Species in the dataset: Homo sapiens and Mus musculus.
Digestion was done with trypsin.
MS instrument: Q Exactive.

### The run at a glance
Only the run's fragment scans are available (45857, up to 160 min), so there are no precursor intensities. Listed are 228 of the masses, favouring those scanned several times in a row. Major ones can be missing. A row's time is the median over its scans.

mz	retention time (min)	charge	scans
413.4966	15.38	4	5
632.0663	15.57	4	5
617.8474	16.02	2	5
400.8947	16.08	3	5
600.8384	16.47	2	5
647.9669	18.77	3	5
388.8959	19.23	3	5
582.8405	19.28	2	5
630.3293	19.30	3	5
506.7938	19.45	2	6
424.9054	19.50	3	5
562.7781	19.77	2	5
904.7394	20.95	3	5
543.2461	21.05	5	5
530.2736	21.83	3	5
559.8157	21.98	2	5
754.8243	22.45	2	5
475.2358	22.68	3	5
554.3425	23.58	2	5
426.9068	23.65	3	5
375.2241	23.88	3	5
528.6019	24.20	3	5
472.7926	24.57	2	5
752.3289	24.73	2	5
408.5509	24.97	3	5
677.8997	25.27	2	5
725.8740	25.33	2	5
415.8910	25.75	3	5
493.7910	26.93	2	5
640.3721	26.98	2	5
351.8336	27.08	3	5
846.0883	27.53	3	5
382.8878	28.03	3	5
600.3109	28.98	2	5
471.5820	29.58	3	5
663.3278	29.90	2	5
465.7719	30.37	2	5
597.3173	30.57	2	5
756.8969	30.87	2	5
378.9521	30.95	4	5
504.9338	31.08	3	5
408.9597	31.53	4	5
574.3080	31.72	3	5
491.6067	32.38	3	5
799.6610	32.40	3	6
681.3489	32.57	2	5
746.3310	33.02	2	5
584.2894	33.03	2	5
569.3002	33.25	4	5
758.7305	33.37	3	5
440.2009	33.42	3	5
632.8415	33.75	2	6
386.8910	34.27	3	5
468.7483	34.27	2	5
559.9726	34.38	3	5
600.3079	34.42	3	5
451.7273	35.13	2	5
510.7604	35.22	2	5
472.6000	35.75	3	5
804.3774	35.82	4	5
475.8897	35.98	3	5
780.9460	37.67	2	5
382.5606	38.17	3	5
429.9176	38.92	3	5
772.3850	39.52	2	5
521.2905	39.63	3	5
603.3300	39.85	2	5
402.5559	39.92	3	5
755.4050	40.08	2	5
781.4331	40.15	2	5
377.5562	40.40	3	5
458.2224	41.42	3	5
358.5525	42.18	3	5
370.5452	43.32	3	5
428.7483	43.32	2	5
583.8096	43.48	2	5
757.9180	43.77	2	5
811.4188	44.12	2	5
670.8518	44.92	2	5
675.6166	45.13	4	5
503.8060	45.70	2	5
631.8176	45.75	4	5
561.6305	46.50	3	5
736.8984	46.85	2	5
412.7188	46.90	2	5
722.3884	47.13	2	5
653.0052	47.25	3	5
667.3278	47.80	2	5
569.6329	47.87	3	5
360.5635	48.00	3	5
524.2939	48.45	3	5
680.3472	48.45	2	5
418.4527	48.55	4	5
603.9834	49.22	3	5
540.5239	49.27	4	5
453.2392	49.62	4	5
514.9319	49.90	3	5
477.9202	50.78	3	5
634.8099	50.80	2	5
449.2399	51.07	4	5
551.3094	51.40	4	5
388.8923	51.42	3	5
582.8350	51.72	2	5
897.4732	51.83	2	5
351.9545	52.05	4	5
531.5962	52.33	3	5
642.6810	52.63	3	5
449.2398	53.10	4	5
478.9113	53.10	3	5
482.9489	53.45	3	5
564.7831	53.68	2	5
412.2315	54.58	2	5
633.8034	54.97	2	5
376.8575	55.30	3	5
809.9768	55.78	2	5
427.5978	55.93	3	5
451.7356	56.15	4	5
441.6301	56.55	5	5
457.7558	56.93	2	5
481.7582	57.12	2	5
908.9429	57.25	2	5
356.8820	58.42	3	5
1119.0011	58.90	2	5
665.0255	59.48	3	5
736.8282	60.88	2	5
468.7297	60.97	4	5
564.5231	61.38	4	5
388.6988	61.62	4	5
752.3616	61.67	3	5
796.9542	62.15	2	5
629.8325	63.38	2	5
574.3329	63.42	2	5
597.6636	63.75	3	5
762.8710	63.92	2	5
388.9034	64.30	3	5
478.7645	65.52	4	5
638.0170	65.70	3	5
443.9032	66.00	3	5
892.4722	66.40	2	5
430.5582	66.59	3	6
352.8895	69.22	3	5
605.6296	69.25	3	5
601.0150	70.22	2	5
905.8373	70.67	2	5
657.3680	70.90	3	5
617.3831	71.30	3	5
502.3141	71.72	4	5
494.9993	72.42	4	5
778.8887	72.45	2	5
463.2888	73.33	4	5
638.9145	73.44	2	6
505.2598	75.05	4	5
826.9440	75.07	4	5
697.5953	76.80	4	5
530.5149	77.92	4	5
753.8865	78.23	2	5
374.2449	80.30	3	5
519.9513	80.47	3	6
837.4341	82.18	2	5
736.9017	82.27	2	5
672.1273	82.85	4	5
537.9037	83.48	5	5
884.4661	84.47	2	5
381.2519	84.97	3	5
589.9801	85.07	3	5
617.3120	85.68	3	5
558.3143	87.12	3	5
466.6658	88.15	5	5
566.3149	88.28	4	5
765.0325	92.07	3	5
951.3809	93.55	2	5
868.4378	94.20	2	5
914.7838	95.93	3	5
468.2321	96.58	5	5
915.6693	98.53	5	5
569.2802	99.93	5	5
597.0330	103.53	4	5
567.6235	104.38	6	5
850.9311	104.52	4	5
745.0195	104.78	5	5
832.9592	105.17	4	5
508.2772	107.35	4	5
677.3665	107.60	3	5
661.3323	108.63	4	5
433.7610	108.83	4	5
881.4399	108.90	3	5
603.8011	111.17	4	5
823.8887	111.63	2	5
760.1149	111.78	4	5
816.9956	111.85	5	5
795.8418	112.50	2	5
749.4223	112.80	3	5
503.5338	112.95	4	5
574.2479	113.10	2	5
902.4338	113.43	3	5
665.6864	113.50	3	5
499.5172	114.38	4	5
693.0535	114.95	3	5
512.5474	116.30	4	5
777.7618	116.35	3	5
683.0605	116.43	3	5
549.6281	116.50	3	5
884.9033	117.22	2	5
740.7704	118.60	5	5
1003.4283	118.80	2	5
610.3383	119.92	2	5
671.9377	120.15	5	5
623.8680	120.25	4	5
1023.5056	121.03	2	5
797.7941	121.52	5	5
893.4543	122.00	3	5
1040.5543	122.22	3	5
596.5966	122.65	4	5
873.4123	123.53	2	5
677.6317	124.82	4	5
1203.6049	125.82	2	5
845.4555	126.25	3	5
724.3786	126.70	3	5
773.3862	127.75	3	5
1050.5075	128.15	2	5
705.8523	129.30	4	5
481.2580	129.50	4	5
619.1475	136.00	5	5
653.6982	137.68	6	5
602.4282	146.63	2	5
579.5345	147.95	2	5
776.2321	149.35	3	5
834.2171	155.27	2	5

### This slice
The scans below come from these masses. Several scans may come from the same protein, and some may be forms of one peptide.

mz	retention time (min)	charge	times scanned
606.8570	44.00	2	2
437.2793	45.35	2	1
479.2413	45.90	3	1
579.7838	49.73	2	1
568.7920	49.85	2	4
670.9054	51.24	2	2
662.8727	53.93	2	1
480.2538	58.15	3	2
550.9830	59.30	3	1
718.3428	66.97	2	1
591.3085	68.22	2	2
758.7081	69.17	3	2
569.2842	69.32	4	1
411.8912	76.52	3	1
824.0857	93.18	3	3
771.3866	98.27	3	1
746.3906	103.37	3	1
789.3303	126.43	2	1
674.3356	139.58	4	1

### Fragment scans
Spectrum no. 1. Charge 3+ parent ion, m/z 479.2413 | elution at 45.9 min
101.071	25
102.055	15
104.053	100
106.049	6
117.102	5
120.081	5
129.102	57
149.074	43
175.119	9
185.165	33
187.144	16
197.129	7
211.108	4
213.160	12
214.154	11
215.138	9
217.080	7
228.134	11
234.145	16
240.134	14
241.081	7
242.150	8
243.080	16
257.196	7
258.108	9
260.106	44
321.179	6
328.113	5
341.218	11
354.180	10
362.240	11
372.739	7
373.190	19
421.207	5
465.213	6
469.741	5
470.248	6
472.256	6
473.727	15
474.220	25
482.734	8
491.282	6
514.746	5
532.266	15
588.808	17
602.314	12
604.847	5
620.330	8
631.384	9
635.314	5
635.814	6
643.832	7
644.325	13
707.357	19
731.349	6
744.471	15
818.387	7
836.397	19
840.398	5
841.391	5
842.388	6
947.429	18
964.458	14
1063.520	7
Fragment assignments: M immonium 104.053 | b2 260.106 | int. LV-CO 185.165 | y8-NH3²⁺ 474.220 | Q immonium 101.071 | b3 373.190 | y6 707.357 | y7 836.397 | y8-NH3 947.429 | y10²⁺ 588.808 | y2 234.145 | b2-NH3 243.080 | E immonium 102.055 | y8-H2O²⁺ 473.727 | y9²⁺ 532.266 | y8 964.458 | y11-NH3²⁺ 644.325 | y5-H2O 602.314 | int. LV 213.160 | int. QLV 341.218 | int. QL-CO 214.154 | y3 362.240 | int. VQ 228.134 | y6²⁺ 354.180 | int. QE 258.108 | int. QL 242.150 | y8²⁺ 482.734 | y5 620.330 | int. ES 217.080 | y9 1063.520 | y7-H2O 818.387 | int. KK 257.196 | y11-H2O²⁺ 643.832 | b4 472.256 | y1 106.049 | y4 491.282
Putative peptide: MQLVQESEEKKS - confident
Source protein: Protein PIGBOS1 (PIGBOS1, A0A0B4J2F0)

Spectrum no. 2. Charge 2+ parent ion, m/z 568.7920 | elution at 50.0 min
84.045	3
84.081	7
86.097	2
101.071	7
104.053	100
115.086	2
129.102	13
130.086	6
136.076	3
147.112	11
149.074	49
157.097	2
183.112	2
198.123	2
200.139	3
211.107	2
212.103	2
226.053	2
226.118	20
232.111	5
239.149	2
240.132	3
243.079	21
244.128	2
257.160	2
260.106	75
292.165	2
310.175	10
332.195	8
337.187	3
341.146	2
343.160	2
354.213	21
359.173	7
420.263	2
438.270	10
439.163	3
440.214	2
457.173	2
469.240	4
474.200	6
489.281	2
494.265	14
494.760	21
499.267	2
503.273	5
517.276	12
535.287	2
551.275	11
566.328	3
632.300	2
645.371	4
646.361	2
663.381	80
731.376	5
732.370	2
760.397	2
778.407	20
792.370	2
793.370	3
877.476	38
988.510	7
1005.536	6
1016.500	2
Fragment assignments: M immonium 104.053 | y5 663.381 | b2 260.106 | y7 877.476 | y8-NH3²⁺ 494.760 | b2-NH3 243.079 | int. PQK 354.213 | y6 778.407 | int. PQ 226.118 | y8-H2O²⁺ 494.265 | y1-H2O 129.102 | int. PQKY 517.276 | y1 147.112 | y3 438.270 | y2 310.175 | y5²⁺ 332.195 | Q immonium 101.071 | y8-NH3 988.510 | b3 359.173 | K-NH3 immonium 84.081 | y1-NH3 130.086 | b4 474.200 | y8 1005.536 | y8²⁺ 503.273 | a2 232.111 | int. DPQK 469.240 | y4 566.328 | Q-NH3 immonium 84.045 | Y immonium 136.076 | int. QVD 343.160 | y2-H2O 292.165 | int. DPQ 341.146 | int. QVDP 440.214 | b4-NH3 457.173 | int. QK 257.160 | y6-H2O 760.397 | int. PQ-CO 198.123
Putative peptide: MQVDPQKYK - confident
Source protein: Solute carrier family 25 member 3 (SLC25A3, Q00325)

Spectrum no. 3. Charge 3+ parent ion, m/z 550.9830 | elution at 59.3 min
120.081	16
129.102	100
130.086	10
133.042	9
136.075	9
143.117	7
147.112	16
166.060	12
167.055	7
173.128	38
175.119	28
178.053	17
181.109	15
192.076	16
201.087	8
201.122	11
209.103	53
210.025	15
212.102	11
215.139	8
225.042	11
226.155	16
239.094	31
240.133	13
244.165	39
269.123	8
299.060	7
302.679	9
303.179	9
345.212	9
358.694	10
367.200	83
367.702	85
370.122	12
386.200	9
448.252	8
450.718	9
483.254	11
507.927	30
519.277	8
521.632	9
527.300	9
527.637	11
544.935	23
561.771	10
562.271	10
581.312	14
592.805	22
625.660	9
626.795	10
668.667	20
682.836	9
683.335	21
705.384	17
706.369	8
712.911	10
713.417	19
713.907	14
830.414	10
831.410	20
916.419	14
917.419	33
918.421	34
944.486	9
Fragment assignments: y1-H2O 129.102 | b2 209.103 | y2 244.165 | y12-NH3²⁺ 713.417 | F immonium 120.081 | y2-H2O 226.155 | y1 147.112 | a2 181.109 | b10-NH3²⁺ 581.312 | y13³⁺+i 527.637 | y1-NH3 130.086 | y12-H2O²⁺ 712.911 | y13³⁺ 527.300 | y3 345.212
Putative peptide: AHQEKPNFIIKTPK - probable
Source protein: Histidine--tRNA ligase, mitochondrial (HARS2, P49590)

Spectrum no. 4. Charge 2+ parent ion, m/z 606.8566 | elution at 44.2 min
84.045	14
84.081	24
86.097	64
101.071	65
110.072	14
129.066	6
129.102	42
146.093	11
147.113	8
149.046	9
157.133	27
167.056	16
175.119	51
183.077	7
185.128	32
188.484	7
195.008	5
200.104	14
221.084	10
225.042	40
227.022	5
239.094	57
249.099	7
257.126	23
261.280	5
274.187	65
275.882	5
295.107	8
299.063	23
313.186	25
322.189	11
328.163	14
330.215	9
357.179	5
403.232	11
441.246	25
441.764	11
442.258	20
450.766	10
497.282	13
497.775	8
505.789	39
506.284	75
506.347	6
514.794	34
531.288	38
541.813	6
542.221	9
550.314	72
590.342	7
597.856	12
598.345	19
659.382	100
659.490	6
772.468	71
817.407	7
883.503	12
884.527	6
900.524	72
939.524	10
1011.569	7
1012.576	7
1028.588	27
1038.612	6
Fragment assignments: y5 659.382 | y8-NH3²⁺ 506.284 | y9²⁺ 550.314 | y7 900.524 | y6 772.468 | Q immonium 101.071 | y2 274.187 | L/I immonium 86.097 | y1 175.119 | y8-H2O²⁺ 505.789 | y4 531.288 | y8²⁺ 514.794 | b2 185.128 | a2 157.133 | y8 1028.588 | b4 441.246 | b3 313.186 | K-NH3 immonium 84.081 | int. QQ 257.126 | parent-NH3²⁺ 598.345 | int. AQ 200.104 | E-H2O immonium 84.045 | int. AQQ 328.163 | y7-NH3 883.503 | parent-H2O²⁺ 597.856 | y7-H2O²⁺ 441.764 | y3 403.232 | b8 939.524 | y7²⁺ 450.766 | int. QEV 357.179
Putative peptide: LAQQIKQEVR - confident
Source protein: Bifunctional methylenetetrahydrofolate dehydrogenase/cyclohydrolase, mitochondrial (MTHFD2, P13995)

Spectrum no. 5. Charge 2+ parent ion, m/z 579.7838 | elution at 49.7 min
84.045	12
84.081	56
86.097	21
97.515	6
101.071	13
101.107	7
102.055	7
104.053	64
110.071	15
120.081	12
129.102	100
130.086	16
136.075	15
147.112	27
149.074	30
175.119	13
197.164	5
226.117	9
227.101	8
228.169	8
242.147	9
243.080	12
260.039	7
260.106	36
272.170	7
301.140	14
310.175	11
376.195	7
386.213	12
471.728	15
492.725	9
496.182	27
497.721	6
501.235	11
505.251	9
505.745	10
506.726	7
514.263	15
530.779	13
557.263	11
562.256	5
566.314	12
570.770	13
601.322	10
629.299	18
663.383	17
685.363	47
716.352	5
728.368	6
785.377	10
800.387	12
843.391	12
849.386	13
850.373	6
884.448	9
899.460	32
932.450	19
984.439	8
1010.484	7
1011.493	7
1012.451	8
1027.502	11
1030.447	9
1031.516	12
Compared with scan 2, the neutral mass is about 21.98 Da heavier. Recurring here: that scan's b2, y1, y2 and y5. Shifted by that mass, divided by the ion's charge: that scan's b4 to 496.182, y6 to 800.387, y7 to 899.460, y8 to 1027.502, y8²⁺ to 514.263.
Fragment assignments: y1-H2O 129.102 | M immonium 104.053 | K-NH3 immonium 84.081 | b2 260.106 | y7 899.460 | y1 147.112 | b4 496.182 | y5 663.383 | y1-NH3 130.086 | Y immonium 136.075 | y8²⁺ 514.263 | b7 849.386 | parent-H2O²⁺ 570.770 | Q immonium 101.071 | Q-NH3 immonium 84.045 | b2-NH3 243.080 | y6 800.387 | y2 310.175 | y8 1027.502 | y8-NH3²⁺ 505.745 | y8-H2O²⁺ 505.251 | b8 1012.451 | y8-NH3+i 1011.493 | y8-NH3 1010.484 | b8²⁺ 506.726 | K immonium 101.107 | b8-H2O²⁺ 497.721
Putative peptide: MQVDPQKYK with a sodium ion in place of a proton (+21.982 Da) (unlocalised) - probable
Source protein: Solute carrier family 25 member 3 (SLC25A3, Q00325)

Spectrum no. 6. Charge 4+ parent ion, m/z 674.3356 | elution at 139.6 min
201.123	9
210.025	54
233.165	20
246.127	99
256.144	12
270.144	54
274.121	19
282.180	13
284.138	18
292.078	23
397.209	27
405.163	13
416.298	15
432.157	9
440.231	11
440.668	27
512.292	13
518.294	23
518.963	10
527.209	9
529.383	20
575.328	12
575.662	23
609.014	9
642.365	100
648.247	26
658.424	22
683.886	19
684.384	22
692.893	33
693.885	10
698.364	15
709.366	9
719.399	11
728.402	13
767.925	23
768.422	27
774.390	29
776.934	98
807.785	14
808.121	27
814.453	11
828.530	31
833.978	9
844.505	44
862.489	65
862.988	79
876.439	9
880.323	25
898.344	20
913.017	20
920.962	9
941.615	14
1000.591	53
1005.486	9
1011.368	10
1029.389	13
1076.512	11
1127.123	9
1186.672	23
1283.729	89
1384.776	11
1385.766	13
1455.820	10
Fragment assignments: y10²⁺ 642.365 | int. C(cam)L-CO 246.127 | y13²⁺ 776.934 | y10 1283.729 | int. PAT 270.144 | y8 1000.591 | y6 844.505 | y11²⁺ 692.893 | y13-NH3²⁺ 768.422 | b5 648.247 | b7-H2O 880.323 | y9 1186.672 | y13³⁺ 518.294 | y13-H2O²⁺ 767.925 | b2 292.078 | y11-NH3²⁺ 684.384 | y5 658.424 | y4 529.383 | b7 898.344 | y11-H2O²⁺ 683.886 | int. C(cam)L 274.121 | int. PW 284.138 | y3 416.298 | b8 1029.389 | int. LPA 282.180 | b3 405.163 | y12²⁺ 728.402 | int. PW-CO 256.144 | int. PWGV 440.231 | y12-H2O²⁺ 719.399 | y11 1384.776 | y12 1455.820 | b8-H2O 1011.368
Putative peptide: MC(cam)LDQYSMLPATPWGVWEIIKR - confident
Source protein: Bifunctional methylenetetrahydrofolate dehydrogenase/cyclohydrolase, mitochondrial (MTHFD2, P13995)

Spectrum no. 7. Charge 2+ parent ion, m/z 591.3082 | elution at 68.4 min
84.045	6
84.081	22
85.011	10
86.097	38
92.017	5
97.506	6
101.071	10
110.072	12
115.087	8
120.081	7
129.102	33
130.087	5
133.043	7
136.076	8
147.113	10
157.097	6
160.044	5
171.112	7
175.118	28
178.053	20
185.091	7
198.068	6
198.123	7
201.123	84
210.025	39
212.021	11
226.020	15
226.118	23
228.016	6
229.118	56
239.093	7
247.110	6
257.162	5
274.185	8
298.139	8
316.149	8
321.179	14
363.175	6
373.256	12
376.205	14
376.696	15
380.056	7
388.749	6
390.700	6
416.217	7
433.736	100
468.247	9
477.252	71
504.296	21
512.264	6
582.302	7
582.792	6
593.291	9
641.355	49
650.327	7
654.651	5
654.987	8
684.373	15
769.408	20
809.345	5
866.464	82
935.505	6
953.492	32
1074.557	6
Fragment assignments: y7²⁺ 433.736 | a2 201.123 | y7 866.464 | y8²⁺ 477.252 | b2 229.118 | y5 641.355 | L/I immonium 86.097 | y8 953.492 | y1 175.118 | int. PQ 226.118 | y4 504.296 | y6 769.408 | y6-NH3²⁺ 376.696 | y5²⁺ 321.179 | y3 373.256 | H immonium 110.072 | Q immonium 101.071 | y8-H2O²⁺ 468.247 | b3-H2O 298.139 | y2 274.185 | b3 316.149 | parent-H2O²⁺ 582.302 | int. SP 185.091 | int. PQ-CO 198.123 | Q-NH3 immonium 84.045 | parent-NH3²⁺ 582.792 | int. PQH 363.175 | int. SP-CO 157.097 | y2-NH3 257.162 | b7 809.345
Putative peptide: DLSPQHMVVR - confident
Source protein: Histidine--tRNA ligase, mitochondrial (HARS2, P49590)

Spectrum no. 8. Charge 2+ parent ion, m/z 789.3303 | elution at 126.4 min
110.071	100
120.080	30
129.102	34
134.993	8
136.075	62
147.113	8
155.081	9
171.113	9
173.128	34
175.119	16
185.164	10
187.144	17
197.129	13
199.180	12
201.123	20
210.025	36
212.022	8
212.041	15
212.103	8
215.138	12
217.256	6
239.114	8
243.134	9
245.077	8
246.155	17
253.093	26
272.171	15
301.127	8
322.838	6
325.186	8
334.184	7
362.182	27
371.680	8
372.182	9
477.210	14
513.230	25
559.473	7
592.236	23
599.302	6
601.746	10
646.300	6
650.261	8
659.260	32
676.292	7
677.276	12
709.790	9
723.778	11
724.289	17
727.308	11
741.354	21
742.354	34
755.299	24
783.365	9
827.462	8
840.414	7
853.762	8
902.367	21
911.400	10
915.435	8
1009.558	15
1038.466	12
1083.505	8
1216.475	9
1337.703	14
Fragment assignments: H immonium 110.071 | Y immonium 136.075 | b10²⁺ 659.260 | F immonium 120.080 | b3 362.182 | int. HD 253.093 | y4 513.230 | b6 755.299 | b5 592.236 | b7 902.367 | b4 477.210 | a2 197.129 | y10²⁺ 677.276 | b11²⁺ 723.778 | a6 727.308 | b9²⁺ 601.746 | y2-H2O 243.134 | y9 1216.475 | b10-H2O²⁺ 650.261 | int. YH 301.127 | int. DE 245.077 | a3 334.184 | y5 676.292
Putative peptide: (pyro)-QLHDDYFYHDEL - confident
Source protein: Reticulocalbin-2 (RCN2, Q14257)

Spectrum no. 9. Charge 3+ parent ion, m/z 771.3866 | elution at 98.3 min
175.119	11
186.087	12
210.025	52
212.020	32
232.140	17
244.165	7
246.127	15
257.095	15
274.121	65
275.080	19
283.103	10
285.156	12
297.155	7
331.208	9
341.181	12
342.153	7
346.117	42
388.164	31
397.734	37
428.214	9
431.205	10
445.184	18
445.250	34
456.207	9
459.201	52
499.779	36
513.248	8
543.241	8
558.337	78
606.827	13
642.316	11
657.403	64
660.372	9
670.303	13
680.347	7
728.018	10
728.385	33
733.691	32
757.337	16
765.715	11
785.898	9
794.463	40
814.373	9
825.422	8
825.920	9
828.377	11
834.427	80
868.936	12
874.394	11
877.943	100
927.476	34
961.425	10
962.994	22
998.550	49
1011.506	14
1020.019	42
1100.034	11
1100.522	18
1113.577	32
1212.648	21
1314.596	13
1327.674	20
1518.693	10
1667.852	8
Fragment assignments: y16²⁺ 877.943 | y15²⁺ 834.427 | y5 558.337 | b2 274.121 | y6 657.403 | b4 459.201 | y9 998.550 | int. C(cam)NA 346.117 | y19²⁺ 1020.019 | y7 794.463 | y7²⁺ 397.734 | y9²⁺ 499.779 | y17²⁺ 927.476 | y4 445.250 | y13²⁺ 728.385 | y10 1113.577 | y20³⁺ 733.691 | b3 388.164 | y18²⁺ 962.994 | y11 1212.648 | y12 1327.674 | int. C(cam)N 275.080 | int. C(cam)NAV 445.184 | y2 232.140 | a2 246.127 | y19-NH3²⁺ 1011.506 | b12 1314.596 | int. PDKDVD 670.303 | y11²⁺ 606.827 | int. NAV 285.156 | int. PDK 341.181 | y16-H2O²⁺ 868.936 | int. NA 186.087 | parent-NH3³⁺ 765.715 | b15²⁺ 828.377 | y1 175.119 | y20²⁺ 1100.034 | a4 431.205 | b14 1518.693 | y15-NH3²⁺ 825.920 | y3 331.208 | int. PDKD 456.207 | y14²⁺ 785.898 | int. SPDK 428.214 | y15-H2O²⁺ 825.422 | y15 1667.852 | y19³⁺ 680.347 | int. GFH 342.153
Putative peptide: IC(cam)NAVSPDKDVDGFHVINVGR - confident
Source protein: Bifunctional methylenetetrahydrofolate dehydrogenase/cyclohydrolase, mitochondrial (MTHFD2, P13995)

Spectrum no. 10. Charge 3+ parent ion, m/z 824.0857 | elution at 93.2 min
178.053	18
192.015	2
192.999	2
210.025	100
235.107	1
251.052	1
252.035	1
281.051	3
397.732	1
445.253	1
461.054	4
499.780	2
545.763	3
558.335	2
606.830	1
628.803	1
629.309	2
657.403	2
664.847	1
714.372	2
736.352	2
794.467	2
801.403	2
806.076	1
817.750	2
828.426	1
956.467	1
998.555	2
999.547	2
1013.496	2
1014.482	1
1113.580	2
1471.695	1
Fragment assignments: parent-NH3³⁺ 817.750 | y5 558.335 | b7 801.403 | b11²⁺+i 629.309 | y6 657.403 | b6 714.372 | y7 794.467 | y9 998.555 | b9 1013.496 | y9²⁺ 499.780 | y10 1113.580 | b11²⁺ 628.803 | y7²⁺ 397.732 | y11²⁺ 606.830 | y4 445.253
Putative peptide: RIC(cam)NAVSPDKDVDGFHVINVGR via the M+2 peak - probable
Source protein: Bifunctional methylenetetrahydrofolate dehydrogenase/cyclohydrolase, mitochondrial (MTHFD2, P13995)

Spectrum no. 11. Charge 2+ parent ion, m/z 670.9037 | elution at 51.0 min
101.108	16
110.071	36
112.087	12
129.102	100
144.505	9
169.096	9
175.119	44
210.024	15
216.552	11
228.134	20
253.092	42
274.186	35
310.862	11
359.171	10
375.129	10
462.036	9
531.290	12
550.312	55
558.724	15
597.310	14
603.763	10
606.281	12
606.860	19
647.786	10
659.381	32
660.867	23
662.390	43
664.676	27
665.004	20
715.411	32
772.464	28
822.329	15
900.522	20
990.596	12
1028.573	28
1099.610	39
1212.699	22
Relative to scan 4, the neutral mass is about 128.09 Da heavier. The peaks in common include that scan's y1, y2, y4, y5, y6, y7, y8 and y9²⁺.
Fragment assignments: y9²⁺ 550.312 | y1 175.119 | parent-NH3²⁺ 662.390 | y9 1099.610 | y2 274.186 | y5 659.381 | y8 1028.573 | y6 772.464 | y10 1212.699 | y7 900.522 | y10²⁺ 606.860 | a1 101.108 | R-NH3 immonium 112.087 | y4 531.290
Putative peptide: KLAQQIKQEVR - confident
Source protein: Bifunctional methylenetetrahydrofolate dehydrogenase/cyclohydrolase, mitochondrial (MTHFD2, P13995)

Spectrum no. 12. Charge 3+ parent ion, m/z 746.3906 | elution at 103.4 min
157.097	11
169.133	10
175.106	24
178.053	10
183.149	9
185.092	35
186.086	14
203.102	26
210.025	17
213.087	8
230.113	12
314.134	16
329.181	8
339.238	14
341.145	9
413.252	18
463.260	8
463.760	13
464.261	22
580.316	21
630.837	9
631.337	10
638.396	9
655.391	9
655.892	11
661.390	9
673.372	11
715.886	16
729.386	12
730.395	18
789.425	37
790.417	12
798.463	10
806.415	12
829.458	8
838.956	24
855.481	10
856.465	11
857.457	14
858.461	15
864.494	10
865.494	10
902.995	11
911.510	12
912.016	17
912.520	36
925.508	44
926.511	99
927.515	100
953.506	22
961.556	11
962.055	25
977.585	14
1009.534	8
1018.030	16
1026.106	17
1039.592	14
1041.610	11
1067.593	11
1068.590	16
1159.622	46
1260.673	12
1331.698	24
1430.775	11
Fragment assignments: y9 1159.622 | y13²⁺ 789.425 | b2-H2O 185.092 | b2 203.102 | a2 175.106 | y14²⁺ 838.956 | y11 1331.698 | y16²⁺ 953.506 | y9²⁺ 580.316 | y17²⁺ 1018.030 | b3-H2O 314.134 | y12²⁺ 715.886 | y10 1260.673 | y6 806.415 | y12 1430.775 | y15²⁺ 902.995 | y10²⁺+i 631.337 | y10²⁺ 630.837 | int. TQV 329.181 | y17-NH3²⁺ 1009.534
Putative peptide: TTETQVFVATPQKNFLQER - confident
Source protein: Histidine--tRNA ligase, mitochondrial (HARS2, P49590)

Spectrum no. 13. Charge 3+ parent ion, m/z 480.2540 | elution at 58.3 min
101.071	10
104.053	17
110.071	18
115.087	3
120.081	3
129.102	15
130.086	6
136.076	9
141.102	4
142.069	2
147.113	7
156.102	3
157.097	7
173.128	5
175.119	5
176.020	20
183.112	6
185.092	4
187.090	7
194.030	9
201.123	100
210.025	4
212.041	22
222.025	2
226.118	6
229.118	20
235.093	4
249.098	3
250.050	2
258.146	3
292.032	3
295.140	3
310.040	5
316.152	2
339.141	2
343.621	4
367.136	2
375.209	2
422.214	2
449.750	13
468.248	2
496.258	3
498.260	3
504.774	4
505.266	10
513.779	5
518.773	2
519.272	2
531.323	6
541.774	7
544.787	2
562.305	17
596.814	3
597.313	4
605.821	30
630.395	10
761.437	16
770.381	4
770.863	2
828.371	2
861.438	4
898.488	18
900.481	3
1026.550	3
Relative to scan 7, this peptide measures about 257.14 Da heavier. Recurring here: that scan's b2 and b3. Moved by the same mass, divided by the ion's charge: scan 7's y2 to 531.323 (y4 here), y3 to 630.395 (y5 here), y4 to 761.437 (y6 here), y5 to 898.488 (y7 here), y5²⁺ to 449.750 (y7²⁺ here).
Fragment assignments: a2 201.123 | y10²⁺ 605.821 | b2 229.118 | H immonium 110.071 | y7 898.488 | M immonium 104.053 | y9²⁺ 562.305 | y6 761.437 | y1-H2O 129.102 | y7²⁺ 449.750 | Q immonium 101.071 | y8-NH3²⁺ 505.266 | y5 630.395 | int. SP-CO 157.097 | y1 147.113 | y4 531.323 | y1-NH3 130.086 | int. PQ 226.118 | y8²⁺ 513.779 | y8-H2O²⁺ 504.774 | y10-NH3²⁺ 597.313 | int. SP 185.092 | y8 1026.550 | y10-H2O²⁺ 596.814 | y2-H2O 258.146 | b3 316.152
Putative peptide: DLSPQHMVVREK - confident
Source protein: Histidine--tRNA ligase, mitochondrial (HARS2, P49590)

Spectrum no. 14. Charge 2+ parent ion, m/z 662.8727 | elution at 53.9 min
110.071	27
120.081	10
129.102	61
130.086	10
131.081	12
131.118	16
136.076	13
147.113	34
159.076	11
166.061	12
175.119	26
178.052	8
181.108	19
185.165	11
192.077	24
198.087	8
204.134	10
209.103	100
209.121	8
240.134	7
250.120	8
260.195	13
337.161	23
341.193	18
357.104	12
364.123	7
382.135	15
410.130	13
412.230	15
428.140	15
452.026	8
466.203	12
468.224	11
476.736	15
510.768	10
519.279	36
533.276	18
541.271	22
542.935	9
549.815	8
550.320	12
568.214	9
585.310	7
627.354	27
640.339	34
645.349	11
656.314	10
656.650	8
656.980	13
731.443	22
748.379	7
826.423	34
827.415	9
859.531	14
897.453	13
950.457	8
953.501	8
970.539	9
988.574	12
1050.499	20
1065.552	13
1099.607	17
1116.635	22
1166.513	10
Fragment assignments: b2 209.103 | y1-H2O 129.102 | y1 147.113 | y10²⁺ 627.354 | H immonium 110.071 | b3 337.161 | y9 1116.635 | y6 731.443 | a2 181.108 | b9²⁺ 533.276 | y9-NH3 1099.607 | b8²⁺ 476.736 | y7 859.531 | y2 260.195 | b9 1065.552 | y8 988.574 | b4 466.203 | y9-NH3²⁺ 550.320 | b8-NH3²⁺ 468.224 | F immonium 120.081 | y1-NH3 130.086 | y9-H2O²⁺ 549.815
Putative peptide: AHQEKPNFIIK - confident
Source protein: Histidine--tRNA ligase, mitochondrial (HARS2, P49590)

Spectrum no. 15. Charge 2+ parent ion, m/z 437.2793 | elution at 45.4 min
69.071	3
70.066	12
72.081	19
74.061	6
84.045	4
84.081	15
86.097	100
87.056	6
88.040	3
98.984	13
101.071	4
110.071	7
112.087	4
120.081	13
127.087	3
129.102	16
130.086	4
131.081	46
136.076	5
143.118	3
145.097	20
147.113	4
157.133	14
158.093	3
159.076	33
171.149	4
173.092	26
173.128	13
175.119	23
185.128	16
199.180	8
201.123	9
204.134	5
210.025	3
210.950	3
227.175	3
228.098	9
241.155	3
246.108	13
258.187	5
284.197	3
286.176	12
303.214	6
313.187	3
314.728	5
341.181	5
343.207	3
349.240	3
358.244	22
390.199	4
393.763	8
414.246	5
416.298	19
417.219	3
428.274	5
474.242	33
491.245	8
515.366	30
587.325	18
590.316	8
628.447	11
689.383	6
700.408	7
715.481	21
Fragment assignments: L/I immonium 86.097 | a2 131.081 | b2 159.076 | y4 515.366 | y1 175.119 | y6²⁺ 358.244 | y6 715.481 | y3 416.298 | V immonium 72.081 | K-NH3 immonium 84.081 | b3 246.108 | int. SL-CO 173.128 | y5 628.447 | b3-H2O 228.098 | int. SL 201.123 | y7²⁺ 393.763 | y2 303.214 | y5²⁺ 314.728 | b4-H2O 341.181 | parent-H2O²⁺ 428.274 | y4²⁺ 258.187 | R-NH3 immonium 112.087 | y6-H2O²⁺ 349.240 | y1-NH3 158.093
Putative peptide: SASLVLKR - confident
Source protein: Solute carrier family 25 member 3 (SLC25A3, Q00325)

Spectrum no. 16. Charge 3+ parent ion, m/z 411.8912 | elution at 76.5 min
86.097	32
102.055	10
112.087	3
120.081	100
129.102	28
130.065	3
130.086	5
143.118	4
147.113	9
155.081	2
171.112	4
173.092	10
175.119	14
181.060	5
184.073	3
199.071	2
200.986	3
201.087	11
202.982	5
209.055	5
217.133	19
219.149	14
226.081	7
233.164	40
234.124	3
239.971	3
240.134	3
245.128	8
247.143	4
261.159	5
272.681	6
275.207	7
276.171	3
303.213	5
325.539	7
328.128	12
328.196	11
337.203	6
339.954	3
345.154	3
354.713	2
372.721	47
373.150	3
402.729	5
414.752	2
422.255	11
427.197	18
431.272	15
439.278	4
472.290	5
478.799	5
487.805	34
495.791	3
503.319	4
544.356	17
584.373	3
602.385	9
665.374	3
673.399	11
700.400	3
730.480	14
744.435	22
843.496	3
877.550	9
Fragment assignments: F immonium 120.081 | y6²⁺ 372.721 | L/I immonium 86.097 | y6 744.435 | y4 544.356 | y3 431.272 | y1 175.119 | int. FV-CO 219.149 | y7²⁺ 422.255 | int. AE 201.087 | y5 673.399 | y5-H2O²⁺ 328.196 | int. AE-CO 173.092 | a1 102.055 | b2-H2O 226.081 | y5²⁺ 337.203 | y4²⁺ 272.681 | y2 303.213 | int. VA 171.112 | int. VA-CO 143.118 | int. FV 247.143 | y8²⁺ 495.791 | y7 843.496 | b3-H2O 373.150 | R-NH3 immonium 112.087
Putative peptide: ENFVAEIQKR - confident
Source protein: Histidine--tRNA ligase, mitochondrial (HARS2, P49590)

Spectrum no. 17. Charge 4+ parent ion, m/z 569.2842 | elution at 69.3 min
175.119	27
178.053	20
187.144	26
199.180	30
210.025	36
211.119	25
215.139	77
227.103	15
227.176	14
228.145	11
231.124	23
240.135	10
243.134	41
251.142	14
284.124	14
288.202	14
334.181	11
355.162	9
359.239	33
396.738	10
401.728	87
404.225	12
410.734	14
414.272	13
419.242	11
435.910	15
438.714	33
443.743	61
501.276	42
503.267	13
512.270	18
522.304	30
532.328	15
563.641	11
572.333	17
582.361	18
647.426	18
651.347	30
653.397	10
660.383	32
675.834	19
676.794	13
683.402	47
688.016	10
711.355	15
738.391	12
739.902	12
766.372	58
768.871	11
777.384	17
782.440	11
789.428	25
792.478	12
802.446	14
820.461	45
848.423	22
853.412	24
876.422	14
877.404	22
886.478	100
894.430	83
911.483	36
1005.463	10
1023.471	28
Fragment assignments: y5 501.276 | y1 175.119 | b9 853.412 | y8 848.423 | y13²⁺ 675.834 | y7 777.384 | y14²⁺ 711.355 | y5²⁺ 251.142 | b8 738.391 | y4 404.225 | b7²⁺ 334.181 | y15²⁺ 768.871
Putative peptide: GGARVEPADASGTEKAFEPATGR - probable
Source protein: 4-trimethylaminobutyraldehyde dehydrogenase (ALDH9A1, P49189)
Probably co-isolated: LEQDEYALR, charge 2, m/z 568.78; its peaks: b2 243.134 | y2 288.202 | y3 359.239 | y4 522.304 | y5 651.347 | y6 766.372 | y7 894.430 | y8 1023.471

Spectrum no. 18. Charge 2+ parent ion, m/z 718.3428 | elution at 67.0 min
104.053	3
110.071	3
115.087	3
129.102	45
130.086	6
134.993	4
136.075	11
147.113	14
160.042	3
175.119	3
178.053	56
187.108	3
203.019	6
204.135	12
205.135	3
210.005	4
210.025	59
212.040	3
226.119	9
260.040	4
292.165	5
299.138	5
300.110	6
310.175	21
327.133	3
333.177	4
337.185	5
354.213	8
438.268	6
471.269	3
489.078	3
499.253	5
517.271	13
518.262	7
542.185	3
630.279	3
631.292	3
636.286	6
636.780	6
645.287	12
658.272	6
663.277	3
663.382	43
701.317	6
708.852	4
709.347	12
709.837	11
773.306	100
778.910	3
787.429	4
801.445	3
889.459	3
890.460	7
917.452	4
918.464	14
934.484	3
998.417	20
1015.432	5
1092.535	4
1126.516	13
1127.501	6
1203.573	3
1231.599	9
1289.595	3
Against scan 2, the neutral mass is about 299.10 Da heavier. The peaks in common include that scan's y1, y2, y3 and y5. Shifted by that mass: scan 2's b3 to 658.272 (b5 here), b4 to 773.306 (b6 here).
Fragment assignments: b6 773.306 | y1-H2O 129.102 | y5 663.382 | y2 310.175 | b8 998.417 | y1 147.113 | b9 1126.516 | b10²⁺ 645.287 | parent-H2O²⁺ 709.347 | Y immonium 136.075 | parent-NH3²⁺ 709.837 | int. PQ 226.119 | int. PQK 354.213 | b10-H2O²⁺ 636.286 | y1-NH3 130.086 | b10-NH3²⁺ 636.780 | y3 438.268 | b5 658.272 | b2 300.110 | y2-H2O 292.165 | M immonium 104.053 | b10 1289.595 | b4-NH3 542.185
Putative peptide: C(pyrocam)RMQVDPQKYK - likely
Source protein: Solute carrier family 25 member 3 (SLC25A3, Q00325), if the peptide is right

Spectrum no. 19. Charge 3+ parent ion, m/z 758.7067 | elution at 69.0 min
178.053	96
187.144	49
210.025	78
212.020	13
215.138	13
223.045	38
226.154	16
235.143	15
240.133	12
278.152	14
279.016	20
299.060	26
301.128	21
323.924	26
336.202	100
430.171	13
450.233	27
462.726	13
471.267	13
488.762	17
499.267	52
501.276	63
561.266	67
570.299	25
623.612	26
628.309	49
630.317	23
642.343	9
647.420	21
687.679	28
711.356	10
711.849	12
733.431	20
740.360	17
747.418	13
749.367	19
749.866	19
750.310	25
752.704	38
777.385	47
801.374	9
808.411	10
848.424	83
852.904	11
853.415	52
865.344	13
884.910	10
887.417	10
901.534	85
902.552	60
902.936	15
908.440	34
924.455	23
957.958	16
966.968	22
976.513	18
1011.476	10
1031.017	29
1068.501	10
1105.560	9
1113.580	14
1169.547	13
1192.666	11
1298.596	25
The same neutral mass as scan 17, at another charge and at about the same time. Shared peaks include scan 17's b9, y5, y7, y8 and y14²⁺.
Fragment assignments: y8 848.424 | y5 501.276 | b9 853.415 | y7 777.385 | parent-H2O³⁺ 752.704 | y18-H2O²⁺ 908.440 | b6 570.299 | b14 1298.596 | b10 924.455 | y6 630.317 | y19²⁺ 966.968 | b16²⁺+i 749.866 | b16²⁺ 749.367 | y9 976.513 | b16-H2O²⁺ 740.360 | y9²⁺ 488.762 | y19-H2O²⁺ 957.958 | b10²⁺ 462.726 | b13 1169.547 | y17²⁺ 852.904 | b18²⁺ 887.417 | y14²⁺ 711.356 | b12 1068.501 | b11 1011.476 | y10 1105.560
Putative peptide: GGARVEPADASGTEKAFEPATGR - confident
Source protein: 4-trimethylaminobutyraldehyde dehydrogenase (ALDH9A1, P49189)

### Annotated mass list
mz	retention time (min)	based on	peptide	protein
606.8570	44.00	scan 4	LAQQIKQEVR	MTHFD2
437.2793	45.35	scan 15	SASLVLKR	SLC25A3
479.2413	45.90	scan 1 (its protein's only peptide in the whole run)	MQLVQESEEKKS	PIGBOS1 (rests on one peptide)
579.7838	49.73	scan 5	MQVDPQKYK, carrying a sodium ion in place of a proton (+21.982 Da) at an undetermined site	SLC25A3
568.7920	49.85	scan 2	MQVDPQKYK	SLC25A3
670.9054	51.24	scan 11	KLAQQIKQEVR	MTHFD2
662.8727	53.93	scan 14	AHQEKPNFIIK	HARS2
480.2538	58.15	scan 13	DLSPQHMVVREK	HARS2
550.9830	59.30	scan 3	AHQEKPNFIIKTPK	HARS2
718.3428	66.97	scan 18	C(pyrocam)RMQVDPQKYK (uncertain)	SLC25A3, if the peptide is right
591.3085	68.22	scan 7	DLSPQHMVVR	HARS2
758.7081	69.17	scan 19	GGARVEPADASGTEKAFEPATGR	ALDH9A1
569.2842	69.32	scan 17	GGARVEPADASGTEKAFEPATGR	ALDH9A1
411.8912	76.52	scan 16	ENFVAEIQKR	HARS2
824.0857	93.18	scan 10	RIC(cam)NAVSPDKDVDGFHVINVGR via the M+2 peak	MTHFD2
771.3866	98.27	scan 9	IC(cam)NAVSPDKDVDGFHVINVGR	MTHFD2
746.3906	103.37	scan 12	TTETQVFVATPQKNFLQER	HARS2
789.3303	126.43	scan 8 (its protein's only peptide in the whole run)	(pyro)-QLHDDYFYHDEL	RCN2 (rests on one peptide)
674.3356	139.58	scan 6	MC(cam)LDQYSMLPATPWGVWEIIKR	MTHFD2

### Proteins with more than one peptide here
- Scans 2, 5 and 15: 2 peptides of Solute carrier family 25 member 3 (SLC25A3, Q00325). These scans cover residues 93-101 and 298-305 of its 362 residues. Scan 18 may belong here too.
- Scans 3, 7, 12, 13, 14 and 16: 6 peptides of Histidine--tRNA ligase, mitochondrial (HARS2, P49590). These scans cover residues 48-61, 65-76, 407-425 and 493-502 of its 506 residues.
- Scans 4, 6, 9, 10 and 11: 5 peptides of Bifunctional methylenetetrahydrofolate dehydrogenase/cyclohydrolase, mitochondrial (MTHFD2, P13995). These scans cover residues 44-54 and 143-186 of its 350 residues.